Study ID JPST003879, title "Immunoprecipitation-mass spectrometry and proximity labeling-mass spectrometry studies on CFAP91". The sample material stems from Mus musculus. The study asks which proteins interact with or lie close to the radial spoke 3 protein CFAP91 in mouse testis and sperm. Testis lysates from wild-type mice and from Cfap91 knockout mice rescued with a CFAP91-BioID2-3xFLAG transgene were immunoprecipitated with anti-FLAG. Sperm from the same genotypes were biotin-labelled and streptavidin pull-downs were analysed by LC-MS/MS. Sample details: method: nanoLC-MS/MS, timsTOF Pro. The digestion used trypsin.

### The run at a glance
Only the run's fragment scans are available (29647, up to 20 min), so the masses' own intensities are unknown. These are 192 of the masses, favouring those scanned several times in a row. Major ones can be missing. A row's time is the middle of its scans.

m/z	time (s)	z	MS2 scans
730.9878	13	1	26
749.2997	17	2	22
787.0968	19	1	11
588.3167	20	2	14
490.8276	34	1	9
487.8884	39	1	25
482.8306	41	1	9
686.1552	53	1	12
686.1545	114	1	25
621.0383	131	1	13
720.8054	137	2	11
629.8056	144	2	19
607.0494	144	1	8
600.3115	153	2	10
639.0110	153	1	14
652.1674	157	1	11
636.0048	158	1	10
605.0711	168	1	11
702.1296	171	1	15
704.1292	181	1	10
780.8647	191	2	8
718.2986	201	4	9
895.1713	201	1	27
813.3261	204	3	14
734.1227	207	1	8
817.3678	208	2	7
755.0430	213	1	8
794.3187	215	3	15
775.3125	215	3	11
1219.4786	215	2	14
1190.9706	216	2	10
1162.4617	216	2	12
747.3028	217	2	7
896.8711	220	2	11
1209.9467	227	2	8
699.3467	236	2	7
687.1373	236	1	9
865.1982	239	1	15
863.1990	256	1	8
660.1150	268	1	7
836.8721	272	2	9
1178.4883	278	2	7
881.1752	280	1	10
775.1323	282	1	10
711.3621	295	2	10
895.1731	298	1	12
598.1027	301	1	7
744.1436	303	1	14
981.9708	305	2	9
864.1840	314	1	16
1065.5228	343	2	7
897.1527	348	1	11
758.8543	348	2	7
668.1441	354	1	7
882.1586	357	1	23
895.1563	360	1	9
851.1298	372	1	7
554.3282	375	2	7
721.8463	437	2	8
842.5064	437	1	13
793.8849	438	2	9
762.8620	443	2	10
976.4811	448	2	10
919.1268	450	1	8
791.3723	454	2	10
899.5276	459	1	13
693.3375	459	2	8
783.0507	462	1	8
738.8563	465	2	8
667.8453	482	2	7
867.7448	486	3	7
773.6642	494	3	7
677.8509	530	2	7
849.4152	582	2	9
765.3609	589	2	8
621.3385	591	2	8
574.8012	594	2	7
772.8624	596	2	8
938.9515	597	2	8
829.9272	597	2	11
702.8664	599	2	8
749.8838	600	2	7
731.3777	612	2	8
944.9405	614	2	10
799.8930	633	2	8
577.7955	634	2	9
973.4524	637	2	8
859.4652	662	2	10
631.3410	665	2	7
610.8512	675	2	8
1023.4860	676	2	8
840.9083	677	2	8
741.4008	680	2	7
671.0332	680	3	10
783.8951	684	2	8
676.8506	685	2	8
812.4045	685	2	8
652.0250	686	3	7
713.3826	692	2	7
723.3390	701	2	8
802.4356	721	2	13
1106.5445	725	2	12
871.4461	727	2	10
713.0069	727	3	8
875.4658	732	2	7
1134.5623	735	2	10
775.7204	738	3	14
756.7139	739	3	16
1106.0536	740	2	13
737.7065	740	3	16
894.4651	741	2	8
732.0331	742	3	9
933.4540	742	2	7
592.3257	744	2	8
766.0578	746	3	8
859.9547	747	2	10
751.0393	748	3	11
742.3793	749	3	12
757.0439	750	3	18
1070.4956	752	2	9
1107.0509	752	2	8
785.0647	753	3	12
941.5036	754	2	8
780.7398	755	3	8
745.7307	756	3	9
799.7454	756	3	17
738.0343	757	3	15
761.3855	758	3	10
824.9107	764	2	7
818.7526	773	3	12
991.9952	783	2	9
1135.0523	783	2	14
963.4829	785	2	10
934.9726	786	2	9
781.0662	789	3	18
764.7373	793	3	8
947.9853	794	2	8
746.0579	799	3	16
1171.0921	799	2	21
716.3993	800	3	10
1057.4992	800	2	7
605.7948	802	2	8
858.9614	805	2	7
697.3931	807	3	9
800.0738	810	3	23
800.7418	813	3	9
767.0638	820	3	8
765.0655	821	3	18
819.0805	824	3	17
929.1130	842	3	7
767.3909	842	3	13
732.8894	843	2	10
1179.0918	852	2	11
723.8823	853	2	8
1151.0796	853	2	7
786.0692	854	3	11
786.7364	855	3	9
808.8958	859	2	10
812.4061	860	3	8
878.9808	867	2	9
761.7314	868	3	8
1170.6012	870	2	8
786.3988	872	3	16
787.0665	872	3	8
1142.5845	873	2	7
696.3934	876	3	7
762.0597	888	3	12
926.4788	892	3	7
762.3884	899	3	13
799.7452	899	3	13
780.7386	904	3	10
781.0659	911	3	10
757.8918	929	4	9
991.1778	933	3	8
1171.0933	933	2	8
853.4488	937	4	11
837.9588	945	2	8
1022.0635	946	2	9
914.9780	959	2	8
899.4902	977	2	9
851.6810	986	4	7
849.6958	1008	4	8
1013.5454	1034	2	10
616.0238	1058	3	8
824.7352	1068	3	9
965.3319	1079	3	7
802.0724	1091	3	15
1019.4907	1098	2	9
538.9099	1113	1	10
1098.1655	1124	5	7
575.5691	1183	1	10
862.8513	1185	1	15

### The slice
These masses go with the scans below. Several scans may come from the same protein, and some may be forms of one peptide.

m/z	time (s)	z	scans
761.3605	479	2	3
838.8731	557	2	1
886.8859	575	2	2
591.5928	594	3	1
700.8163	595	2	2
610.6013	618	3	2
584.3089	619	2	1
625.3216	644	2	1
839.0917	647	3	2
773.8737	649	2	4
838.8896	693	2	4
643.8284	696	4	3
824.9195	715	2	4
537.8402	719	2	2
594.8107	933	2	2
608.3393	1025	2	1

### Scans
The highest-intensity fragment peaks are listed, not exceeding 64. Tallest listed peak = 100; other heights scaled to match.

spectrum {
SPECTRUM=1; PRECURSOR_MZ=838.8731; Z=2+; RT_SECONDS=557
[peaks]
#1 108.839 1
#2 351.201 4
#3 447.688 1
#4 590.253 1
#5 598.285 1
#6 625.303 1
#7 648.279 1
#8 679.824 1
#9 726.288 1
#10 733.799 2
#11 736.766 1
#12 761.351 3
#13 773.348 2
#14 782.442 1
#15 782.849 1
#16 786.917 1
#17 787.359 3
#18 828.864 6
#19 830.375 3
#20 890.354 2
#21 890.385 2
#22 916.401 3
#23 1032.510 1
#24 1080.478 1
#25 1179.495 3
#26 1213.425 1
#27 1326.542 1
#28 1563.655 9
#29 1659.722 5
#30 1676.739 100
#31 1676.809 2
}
Suggested sequence: LPNGDTYEGSYEFGK
Reliability: 0.99
Explained peaks: 351.201 y3 | 598.285 b6 | 648.279 y11²⁺ | 733.799 y13²⁺ | 787.359 y7 | 890.385 b8 | 916.401 y8 | 1179.495 b11-H2O | 1326.542 b12 | 1563.655 y14 | 1676.739 precursor

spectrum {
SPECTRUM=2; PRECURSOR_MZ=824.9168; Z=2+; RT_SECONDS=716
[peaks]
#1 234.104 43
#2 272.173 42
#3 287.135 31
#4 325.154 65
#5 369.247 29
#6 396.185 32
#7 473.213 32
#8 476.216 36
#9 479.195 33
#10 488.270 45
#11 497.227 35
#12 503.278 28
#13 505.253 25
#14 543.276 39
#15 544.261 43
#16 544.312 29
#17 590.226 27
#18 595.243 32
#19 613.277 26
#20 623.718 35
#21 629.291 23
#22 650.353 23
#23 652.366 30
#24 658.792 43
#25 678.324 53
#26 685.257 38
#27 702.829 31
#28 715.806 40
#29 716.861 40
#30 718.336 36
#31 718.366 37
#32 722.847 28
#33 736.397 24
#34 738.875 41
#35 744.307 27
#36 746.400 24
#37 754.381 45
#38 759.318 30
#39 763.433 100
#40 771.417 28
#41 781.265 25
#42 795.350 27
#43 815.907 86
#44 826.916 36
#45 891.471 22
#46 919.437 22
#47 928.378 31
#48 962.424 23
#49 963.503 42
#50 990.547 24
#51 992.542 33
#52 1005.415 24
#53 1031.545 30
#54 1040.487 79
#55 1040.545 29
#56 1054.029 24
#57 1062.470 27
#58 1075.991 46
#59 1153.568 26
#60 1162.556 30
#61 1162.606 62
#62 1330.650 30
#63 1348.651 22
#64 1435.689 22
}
Suggested sequence: AAASGEGDVQLFDLQK
Reliability: 0.80
Explained peaks: 287.135 internal AASG | 503.278 y4 | 650.353 y5 | 718.366 y13²⁺ | 746.400 y6-NH3 | 763.433 y6 | 815.907 precursor-H2O²⁺ | 891.471 y7 | 990.547 y8 | 1162.606 y10 | 1330.650 y12-H2O | 1348.651 y12 | 1435.689 y13

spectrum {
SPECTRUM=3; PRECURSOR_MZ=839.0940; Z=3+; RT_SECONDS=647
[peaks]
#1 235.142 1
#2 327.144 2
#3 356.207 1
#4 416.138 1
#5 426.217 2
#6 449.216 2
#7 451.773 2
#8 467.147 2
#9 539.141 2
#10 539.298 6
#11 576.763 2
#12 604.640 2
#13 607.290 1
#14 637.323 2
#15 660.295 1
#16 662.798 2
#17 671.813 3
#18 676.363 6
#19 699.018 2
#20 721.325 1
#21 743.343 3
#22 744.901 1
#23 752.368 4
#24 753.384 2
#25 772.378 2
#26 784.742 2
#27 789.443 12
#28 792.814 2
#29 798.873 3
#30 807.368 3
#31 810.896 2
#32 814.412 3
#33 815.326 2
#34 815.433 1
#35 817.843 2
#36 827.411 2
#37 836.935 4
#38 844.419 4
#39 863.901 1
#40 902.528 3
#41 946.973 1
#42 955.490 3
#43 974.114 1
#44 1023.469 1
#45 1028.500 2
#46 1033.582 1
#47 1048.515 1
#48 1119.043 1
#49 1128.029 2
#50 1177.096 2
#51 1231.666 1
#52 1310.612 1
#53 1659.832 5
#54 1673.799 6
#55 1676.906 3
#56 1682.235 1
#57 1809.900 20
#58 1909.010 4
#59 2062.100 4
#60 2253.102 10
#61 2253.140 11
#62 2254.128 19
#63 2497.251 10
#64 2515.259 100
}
Suggested sequence: YVGTWVHGQQEGAAELIHLNHR
Reliability: 0.99
Explained peaks: 235.142 a2 | 426.217 y3 | 451.773 y7²⁺ | 539.298 y4 | 607.290 b5 | 662.798 b12-H2O²⁺ | 671.813 b12²⁺ | 676.363 y5 | 789.443 y6 | 798.873 b15-NH3²⁺ | 807.368 b15²⁺ | 836.935 y15²⁺ | 863.901 b16²⁺ | 902.528 y7 | 1028.500 b9 | 1809.900 y16 | 1909.010 y17 | 2253.140 y20 | 2254.128 y20 13C | 2515.259 precursor

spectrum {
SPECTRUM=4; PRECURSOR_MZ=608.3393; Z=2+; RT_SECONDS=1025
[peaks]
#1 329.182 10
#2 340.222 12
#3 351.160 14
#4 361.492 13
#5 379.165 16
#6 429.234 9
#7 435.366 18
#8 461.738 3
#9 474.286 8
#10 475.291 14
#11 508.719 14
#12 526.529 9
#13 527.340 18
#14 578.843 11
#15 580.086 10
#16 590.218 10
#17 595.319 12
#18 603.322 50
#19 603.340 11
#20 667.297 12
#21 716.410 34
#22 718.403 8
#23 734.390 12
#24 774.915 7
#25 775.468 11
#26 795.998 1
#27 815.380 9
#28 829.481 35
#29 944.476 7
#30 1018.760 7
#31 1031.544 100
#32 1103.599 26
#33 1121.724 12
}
Suggested sequence: LASDLLEWIR
Reliability: 0.99
Explained peaks: 429.234 internal SDLL | 474.286 y3 | 603.322 y4 | 716.410 y5 | 829.481 y6 | 1031.544 y8

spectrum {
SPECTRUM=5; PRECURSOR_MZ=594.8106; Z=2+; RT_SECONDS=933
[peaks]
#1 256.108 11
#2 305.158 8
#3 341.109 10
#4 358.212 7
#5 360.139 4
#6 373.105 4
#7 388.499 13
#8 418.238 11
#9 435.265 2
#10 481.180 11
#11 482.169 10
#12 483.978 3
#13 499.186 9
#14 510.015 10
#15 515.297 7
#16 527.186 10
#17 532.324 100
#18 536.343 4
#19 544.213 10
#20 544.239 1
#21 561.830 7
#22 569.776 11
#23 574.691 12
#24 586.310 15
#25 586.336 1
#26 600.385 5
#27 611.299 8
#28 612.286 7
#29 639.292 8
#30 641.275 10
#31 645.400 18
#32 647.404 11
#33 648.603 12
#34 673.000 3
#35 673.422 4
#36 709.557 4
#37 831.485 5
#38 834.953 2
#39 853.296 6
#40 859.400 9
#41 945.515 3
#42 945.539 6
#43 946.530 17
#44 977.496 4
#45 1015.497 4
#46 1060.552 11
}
Suggested sequence: QDNWIPLFR
Reliability: 0.99
Explained peaks: 305.158 y2-NH3 | 341.109 b3-NH3 | 358.212 internal PLF | 418.238 y3-NH3 | 435.265 y3 | 515.297 y4-NH3 | 527.186 b4-NH3 | 532.324 y4 | 544.213 b4 | 639.292 b5-H2O | 645.400 y5 | 831.485 y6 | 945.539 y7 | 1060.552 y8

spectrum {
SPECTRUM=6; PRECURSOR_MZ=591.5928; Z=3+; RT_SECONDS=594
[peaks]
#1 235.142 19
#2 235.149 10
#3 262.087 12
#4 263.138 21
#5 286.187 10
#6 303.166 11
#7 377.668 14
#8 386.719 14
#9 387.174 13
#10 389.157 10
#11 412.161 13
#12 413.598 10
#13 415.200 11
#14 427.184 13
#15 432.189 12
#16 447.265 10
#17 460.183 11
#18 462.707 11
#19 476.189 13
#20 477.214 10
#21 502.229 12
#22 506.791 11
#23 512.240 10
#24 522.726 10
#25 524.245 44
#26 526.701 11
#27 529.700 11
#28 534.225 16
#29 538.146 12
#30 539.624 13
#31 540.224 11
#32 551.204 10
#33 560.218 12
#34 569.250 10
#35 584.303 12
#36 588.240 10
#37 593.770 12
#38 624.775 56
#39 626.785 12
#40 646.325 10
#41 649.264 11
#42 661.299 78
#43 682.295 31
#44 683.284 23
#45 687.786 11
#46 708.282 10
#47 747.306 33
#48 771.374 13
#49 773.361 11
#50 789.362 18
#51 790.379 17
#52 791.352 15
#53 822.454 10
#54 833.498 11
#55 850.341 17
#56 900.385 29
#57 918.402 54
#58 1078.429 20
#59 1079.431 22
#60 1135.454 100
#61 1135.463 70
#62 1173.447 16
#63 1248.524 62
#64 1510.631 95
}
Suggested sequence: YVFDIGC(+57.02)EQHGEYR
Reliability: 0.99
Explained peaks: 235.142 a2 | 263.138 b2 | 460.183 internal IGC(+57.02)E | 524.245 y4 | 624.775 y10²⁺ | 661.299 y5 | 747.306 y12-NH3²⁺ | 789.362 y6 | 900.385 y7-H2O | 918.402 y7 | 1078.429 y8 | 1079.431 y8 13C | 1135.454 y9 | 1248.524 y10 | 1510.631 y12

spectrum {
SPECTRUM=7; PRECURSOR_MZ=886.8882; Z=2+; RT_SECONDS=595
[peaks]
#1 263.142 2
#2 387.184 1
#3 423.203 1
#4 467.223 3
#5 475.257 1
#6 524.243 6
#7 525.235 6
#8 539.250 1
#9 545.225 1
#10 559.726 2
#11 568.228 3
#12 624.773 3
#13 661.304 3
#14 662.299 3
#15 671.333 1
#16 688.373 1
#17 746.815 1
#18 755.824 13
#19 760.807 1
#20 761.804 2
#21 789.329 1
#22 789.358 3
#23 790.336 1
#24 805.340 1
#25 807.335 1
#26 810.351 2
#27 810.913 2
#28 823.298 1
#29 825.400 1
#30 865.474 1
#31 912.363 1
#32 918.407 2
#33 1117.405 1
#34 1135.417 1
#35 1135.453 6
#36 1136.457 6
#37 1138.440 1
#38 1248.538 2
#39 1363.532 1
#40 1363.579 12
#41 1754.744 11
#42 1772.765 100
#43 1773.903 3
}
The same neutral mass as scan 6, in a different charge state and at about the same time. Recurring here: scan 6's b2, y4, y5, y6, y7, y9, y10 and y10²⁺.
Suggested sequence: YVFDIGC(+57.02)EQHGEYR
Reliability: 0.99
Explained peaks: 263.142 b2 | 467.223 y3 | 475.257 internal VFDI | 524.243 y4 | 525.235 b4 | 559.726 y9-NH3²⁺ | 568.228 y9²⁺ | 624.773 y10²⁺ | 661.304 y5 | 746.815 y12-H2O²⁺ | 755.824 y12²⁺ | 789.358 y6 | 918.407 y7 | 1135.453 y9 | 1136.457 y9 13C | 1248.538 y10 | 1363.579 y11 | 1772.765 precursor

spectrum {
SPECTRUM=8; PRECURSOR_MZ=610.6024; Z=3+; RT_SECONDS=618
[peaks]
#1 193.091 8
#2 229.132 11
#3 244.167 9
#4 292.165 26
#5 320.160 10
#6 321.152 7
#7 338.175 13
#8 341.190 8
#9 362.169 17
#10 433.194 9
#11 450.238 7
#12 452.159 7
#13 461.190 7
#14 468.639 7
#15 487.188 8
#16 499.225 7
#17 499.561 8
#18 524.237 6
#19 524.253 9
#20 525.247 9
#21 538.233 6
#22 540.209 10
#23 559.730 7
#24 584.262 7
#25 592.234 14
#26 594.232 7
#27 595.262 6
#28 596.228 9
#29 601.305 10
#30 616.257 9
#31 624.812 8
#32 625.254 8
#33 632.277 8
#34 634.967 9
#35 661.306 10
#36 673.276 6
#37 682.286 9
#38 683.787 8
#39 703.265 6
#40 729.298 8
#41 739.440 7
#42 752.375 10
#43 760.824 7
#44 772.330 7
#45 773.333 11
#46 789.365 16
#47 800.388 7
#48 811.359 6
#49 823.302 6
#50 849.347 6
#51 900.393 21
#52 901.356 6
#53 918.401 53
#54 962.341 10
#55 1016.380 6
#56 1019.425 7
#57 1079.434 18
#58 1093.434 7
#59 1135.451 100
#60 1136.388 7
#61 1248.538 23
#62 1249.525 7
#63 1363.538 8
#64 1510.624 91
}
Against scan 7, this peptide measures about 57.02 Da heavier. Shared peaks include that scan's y4, y5, y6, y7, y9 and y10. Moved by the same mass: that scan's b2 to 320.160.
Suggested sequence: (+57.02)-YVFDIGC(+57.02)EQHGEYR
Reliability: 0.70
Explained peaks: 292.165 a2 | 320.160 b2 | 321.152 y2-NH3 | 362.169 internal VFD | 524.253 y4 | 559.730 y9-NH3²⁺ | 616.257 y10-NH3²⁺ | 661.306 y5 | 673.276 b11-H2O²⁺ | 682.286 b11²⁺ | 752.375 b6 | 772.330 y6-NH3 | 789.365 y6 | 900.393 y7-H2O | 918.401 y7 | 1135.451 y9 | 1248.538 y10 | 1510.624 y12

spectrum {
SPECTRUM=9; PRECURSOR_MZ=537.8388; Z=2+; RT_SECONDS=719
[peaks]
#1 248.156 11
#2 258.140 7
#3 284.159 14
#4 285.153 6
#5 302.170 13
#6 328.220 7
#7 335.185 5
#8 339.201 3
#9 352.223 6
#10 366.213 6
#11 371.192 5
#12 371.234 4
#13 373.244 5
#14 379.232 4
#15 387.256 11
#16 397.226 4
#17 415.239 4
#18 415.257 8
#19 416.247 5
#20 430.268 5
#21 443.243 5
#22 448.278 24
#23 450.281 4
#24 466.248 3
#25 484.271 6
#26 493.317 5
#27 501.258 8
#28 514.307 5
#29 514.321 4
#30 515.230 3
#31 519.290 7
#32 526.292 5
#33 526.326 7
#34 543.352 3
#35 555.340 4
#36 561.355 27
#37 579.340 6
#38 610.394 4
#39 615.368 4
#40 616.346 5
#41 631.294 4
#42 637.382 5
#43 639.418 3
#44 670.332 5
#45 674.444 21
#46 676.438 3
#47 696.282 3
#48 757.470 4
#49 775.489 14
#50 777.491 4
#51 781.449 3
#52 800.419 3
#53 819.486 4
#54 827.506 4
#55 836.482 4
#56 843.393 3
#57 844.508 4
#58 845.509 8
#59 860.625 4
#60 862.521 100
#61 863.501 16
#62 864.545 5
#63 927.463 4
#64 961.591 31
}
Suggested sequence: LVSTLLLSTK
Reliability: 0.99
Explained peaks: 248.156 y2 | 284.159 internal STL-H2O | 302.170 internal STL | 328.220 internal TLL | 430.268 y4-H2O | 448.278 y4 | 514.321 b5 | 543.352 y5-H2O | 561.355 y5 | 674.444 y6 | 757.470 y7-H2O | 775.489 y7 | 844.508 y8-H2O | 845.509 y8-NH3 | 862.521 y8 | 961.591 y9

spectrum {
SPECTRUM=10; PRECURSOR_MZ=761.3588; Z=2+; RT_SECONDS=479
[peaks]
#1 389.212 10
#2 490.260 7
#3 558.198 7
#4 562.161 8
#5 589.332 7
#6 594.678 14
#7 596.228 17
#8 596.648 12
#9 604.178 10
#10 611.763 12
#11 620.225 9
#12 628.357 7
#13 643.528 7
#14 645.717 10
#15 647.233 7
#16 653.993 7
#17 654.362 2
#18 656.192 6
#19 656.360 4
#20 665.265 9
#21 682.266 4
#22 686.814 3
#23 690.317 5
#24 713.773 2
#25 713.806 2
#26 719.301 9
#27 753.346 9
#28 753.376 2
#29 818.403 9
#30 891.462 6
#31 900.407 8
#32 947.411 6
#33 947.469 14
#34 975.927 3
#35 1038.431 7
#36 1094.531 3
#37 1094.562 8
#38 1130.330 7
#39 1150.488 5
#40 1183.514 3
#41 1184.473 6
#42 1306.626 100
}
Suggested sequence: SQPDFGSDVVTGNAK
Reliability: 0.99
Explained peaks: 389.212 y4 | 490.260 y5 | 589.332 y6 | 719.301 b7 | 947.469 y10 | 1094.562 y11 | 1306.626 y13

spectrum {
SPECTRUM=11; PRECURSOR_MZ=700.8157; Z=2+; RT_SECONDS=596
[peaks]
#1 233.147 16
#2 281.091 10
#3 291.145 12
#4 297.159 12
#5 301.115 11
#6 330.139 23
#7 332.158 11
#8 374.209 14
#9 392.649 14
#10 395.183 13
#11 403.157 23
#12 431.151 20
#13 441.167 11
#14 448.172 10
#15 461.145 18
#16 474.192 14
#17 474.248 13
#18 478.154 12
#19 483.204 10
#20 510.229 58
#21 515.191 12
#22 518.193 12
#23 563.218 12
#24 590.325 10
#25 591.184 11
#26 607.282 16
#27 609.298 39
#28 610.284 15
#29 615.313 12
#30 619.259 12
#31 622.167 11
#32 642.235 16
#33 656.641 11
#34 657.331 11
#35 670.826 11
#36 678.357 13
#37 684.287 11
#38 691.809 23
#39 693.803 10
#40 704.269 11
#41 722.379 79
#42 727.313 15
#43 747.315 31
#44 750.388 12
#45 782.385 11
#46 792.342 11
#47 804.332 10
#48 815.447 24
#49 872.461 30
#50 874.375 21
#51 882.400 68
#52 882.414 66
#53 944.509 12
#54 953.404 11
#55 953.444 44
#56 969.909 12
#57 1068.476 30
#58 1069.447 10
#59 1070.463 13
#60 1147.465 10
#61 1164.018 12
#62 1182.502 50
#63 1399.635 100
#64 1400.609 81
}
Suggested sequence: AFNDAC(+57.02)LVYDGR
Reliability: 0.99
Explained peaks: 301.115 internal NDA | 330.139 y3-NH3 | 431.151 b4-NH3 | 461.145 internal NDAC(+57.02) | 510.229 y4 | 609.298 y5 | 691.809 precursor-H2O²⁺ | 722.379 y6 | 792.342 b7 | 874.375 b8-NH3 | 882.414 y7 | 953.444 y8 | 1068.476 y9 | 1182.502 y10

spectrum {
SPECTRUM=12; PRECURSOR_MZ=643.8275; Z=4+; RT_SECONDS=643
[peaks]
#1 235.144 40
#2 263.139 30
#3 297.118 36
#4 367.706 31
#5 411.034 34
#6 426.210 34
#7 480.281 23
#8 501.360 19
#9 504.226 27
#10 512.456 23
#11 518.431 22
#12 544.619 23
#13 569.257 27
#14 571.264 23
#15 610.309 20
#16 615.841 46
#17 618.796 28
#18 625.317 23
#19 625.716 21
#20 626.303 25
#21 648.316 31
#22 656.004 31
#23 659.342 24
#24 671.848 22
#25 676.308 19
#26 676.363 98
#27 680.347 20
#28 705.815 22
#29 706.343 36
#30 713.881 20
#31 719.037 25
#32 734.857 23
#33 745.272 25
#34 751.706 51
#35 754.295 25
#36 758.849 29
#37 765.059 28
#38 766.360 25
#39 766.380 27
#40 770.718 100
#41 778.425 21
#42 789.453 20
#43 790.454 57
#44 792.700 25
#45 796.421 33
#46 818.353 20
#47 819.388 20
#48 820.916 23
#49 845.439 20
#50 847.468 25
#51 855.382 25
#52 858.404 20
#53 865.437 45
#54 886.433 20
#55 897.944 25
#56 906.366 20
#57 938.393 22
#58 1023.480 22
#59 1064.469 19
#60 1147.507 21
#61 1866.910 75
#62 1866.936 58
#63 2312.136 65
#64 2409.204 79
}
Suggested sequence: unassigned

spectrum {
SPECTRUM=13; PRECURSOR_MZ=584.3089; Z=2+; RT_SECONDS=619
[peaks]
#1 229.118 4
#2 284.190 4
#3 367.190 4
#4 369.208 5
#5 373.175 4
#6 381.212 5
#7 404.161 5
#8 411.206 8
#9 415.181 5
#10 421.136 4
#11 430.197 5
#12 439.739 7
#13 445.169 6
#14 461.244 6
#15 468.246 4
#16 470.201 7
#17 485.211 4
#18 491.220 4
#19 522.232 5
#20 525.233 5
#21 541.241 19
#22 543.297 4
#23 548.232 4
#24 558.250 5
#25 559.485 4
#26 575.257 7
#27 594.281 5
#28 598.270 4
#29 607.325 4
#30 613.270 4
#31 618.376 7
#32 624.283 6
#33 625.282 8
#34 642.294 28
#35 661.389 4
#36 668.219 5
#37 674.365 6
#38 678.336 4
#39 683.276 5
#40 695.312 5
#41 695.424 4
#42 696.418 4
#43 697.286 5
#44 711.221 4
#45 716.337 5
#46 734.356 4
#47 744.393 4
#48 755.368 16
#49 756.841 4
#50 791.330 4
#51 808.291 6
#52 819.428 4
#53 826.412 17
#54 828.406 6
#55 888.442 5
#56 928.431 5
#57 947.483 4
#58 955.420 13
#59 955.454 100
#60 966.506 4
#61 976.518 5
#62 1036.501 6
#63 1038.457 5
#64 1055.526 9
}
Suggested sequence: LVEAITC(+57.02)FSK
Reliability: 0.99
Explained peaks: 229.118 internal VE | 381.212 y3 | 541.241 y4 | 624.283 y5-H2O | 642.294 y5 | 755.368 y6 | 826.412 y7 | 955.454 y8 | 1036.501 y9-H2O

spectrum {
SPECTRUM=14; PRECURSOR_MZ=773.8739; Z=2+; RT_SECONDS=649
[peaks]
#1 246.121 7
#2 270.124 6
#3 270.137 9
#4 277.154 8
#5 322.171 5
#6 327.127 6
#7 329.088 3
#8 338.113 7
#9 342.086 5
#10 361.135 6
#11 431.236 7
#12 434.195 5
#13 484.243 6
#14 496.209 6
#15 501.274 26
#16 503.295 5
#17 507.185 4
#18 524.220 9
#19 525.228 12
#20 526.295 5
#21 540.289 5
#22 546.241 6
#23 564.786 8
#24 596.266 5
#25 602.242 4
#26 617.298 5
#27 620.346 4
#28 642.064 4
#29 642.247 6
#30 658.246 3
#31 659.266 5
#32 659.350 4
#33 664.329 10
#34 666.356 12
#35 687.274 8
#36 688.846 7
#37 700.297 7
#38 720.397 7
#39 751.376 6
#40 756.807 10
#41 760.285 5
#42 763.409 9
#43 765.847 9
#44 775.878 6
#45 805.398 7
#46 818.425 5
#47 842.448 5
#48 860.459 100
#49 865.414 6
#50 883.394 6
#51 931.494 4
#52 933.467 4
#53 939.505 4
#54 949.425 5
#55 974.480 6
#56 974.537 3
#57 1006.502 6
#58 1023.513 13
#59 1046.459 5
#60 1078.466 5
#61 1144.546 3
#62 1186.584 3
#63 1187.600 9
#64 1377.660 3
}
Suggested sequence: SC(+57.02)LYYPVYPQTR
Reliability: 0.99
Explained peaks: 277.154 internal LY | 484.243 y4-NH3 | 501.274 y4 | 524.220 b4 | 664.329 y5 | 687.274 b5 | 763.409 y6 | 842.448 y7-H2O | 860.459 y7 | 883.394 b7 | 1006.502 y8-NH3 | 1023.513 y8 | 1046.459 b8 | 1186.584 y9

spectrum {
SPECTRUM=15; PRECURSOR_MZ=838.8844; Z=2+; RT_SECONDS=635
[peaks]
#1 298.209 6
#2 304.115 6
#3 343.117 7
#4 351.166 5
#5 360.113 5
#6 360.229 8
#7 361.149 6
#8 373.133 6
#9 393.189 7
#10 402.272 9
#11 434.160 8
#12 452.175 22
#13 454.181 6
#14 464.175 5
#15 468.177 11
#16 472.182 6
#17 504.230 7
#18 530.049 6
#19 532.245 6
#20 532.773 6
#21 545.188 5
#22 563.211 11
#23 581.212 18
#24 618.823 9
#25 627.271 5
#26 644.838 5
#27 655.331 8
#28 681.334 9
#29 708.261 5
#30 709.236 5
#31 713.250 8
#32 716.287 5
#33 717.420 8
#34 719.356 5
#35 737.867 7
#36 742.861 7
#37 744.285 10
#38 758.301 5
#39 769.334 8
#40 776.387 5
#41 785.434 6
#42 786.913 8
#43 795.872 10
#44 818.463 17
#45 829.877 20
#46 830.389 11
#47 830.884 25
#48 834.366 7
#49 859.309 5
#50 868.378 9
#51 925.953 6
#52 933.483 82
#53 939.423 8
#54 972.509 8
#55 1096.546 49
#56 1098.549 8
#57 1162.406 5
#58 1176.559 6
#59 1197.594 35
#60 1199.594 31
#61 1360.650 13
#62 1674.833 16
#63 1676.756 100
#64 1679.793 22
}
Suggested sequence: SDGGYTYDTSDLAAIK
Reliability: 0.99
Explained peaks: 304.115 internal DTS | 402.272 y4 | 563.211 b6-H2O | 581.212 b6 | 716.287 a7 | 717.420 y7 | 737.867 y14²⁺ | 744.285 b7 | 818.463 y8 | 829.877 precursor-H2O²⁺ | 830.389 precursor-NH3²⁺ | 859.309 b8 | 933.483 y9 | 1096.546 y10 | 1162.406 b11 | 1197.594 y11 | 1360.650 y12 | 1676.756 precursor

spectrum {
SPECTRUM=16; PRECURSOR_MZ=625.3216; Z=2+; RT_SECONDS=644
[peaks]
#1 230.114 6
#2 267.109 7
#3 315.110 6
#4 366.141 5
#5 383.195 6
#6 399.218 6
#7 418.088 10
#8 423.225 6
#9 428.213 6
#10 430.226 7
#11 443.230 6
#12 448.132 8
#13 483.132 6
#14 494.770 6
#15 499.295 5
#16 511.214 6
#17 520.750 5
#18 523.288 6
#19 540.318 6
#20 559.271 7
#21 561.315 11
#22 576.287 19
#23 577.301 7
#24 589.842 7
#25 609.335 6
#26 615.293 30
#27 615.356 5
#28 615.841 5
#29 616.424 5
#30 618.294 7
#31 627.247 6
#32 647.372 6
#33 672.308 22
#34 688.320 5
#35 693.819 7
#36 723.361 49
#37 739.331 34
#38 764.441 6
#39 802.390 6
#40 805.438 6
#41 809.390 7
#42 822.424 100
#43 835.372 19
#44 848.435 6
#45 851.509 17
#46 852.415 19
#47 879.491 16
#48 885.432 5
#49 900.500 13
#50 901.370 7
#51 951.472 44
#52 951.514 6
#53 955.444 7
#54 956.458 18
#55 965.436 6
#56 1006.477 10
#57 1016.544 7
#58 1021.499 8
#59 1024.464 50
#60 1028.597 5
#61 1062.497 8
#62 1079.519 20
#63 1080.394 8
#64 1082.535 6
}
Suggested sequence: (+57.02)-LQEVFGC(+57.02)AIR
Reliability: 0.90
Explained peaks: 428.213 b3 | 559.271 y5-NH3 | 576.287 y5 | 723.361 y6 | 822.424 y7 | 951.472 y8 | 1062.497 y9-NH3 | 1079.519 y9

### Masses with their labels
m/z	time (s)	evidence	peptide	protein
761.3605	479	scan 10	SQPDFGSDVVTGNAK	Cfap61
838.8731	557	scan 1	LPNGDTYEGSYEFGK	Rsph1
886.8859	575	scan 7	YVFDIGC(+57.02)EQHGEYR	Rsph1
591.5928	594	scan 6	YVFDIGC(+57.02)EQHGEYR	Rsph1
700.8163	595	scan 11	AFNDAC(+57.02)LVYDGR	Cfap61
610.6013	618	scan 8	(+57.02)-YVFDIGC(+57.02)EQHGEYR (uncertain)	Rsph1, if the peptide is right
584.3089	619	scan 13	LVEAITC(+57.02)FSK	Cfap61
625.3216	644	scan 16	(+57.02)-LQEVFGC(+57.02)AIR	Rars1
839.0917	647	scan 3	YVGTWVHGQQEGAAELIHLNHR	Rsph1
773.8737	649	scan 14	SC(+57.02)LYYPVYPQTR	Cfap61
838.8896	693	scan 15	SDGGYTYDTSDLAAIK	Rars1
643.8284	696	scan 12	unknown	-
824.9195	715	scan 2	AAASGEGDVQLFDLQK (uncertain)	Dync2i2, if the peptide is right
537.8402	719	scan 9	LVSTLLLSTK	Cfap61
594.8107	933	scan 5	QDNWIPLFR	Cfap61
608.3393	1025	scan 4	LASDLLEWIR	Actn4 (or a close relative)

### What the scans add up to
- Scans 1, 3, 6 and 7: 3 peptides of Radial spoke head 1 homolog (Rsph1, Q8VIG3). These scans cover residues 38-52, 137-158 and 174-187 of its 301 residues. Scan 8 may belong here too.
- Scans 5, 9, 10, 11, 13 and 14: 6 peptides of Cilia- and flagella-associated protein 61 (Cfap61, Q8CEL2). These scans cover residues 81-89, 495-504, 600-611, 964-975, 1083-1097 and 1111-1120 of its 1252 residues.
- Scans 15 and 16: 2 peptides of Arginine--tRNA ligase, cytoplasmic (Rars1, Q9D0I9). These scans cover residues 80-89 and 378-393 of its 660 residues.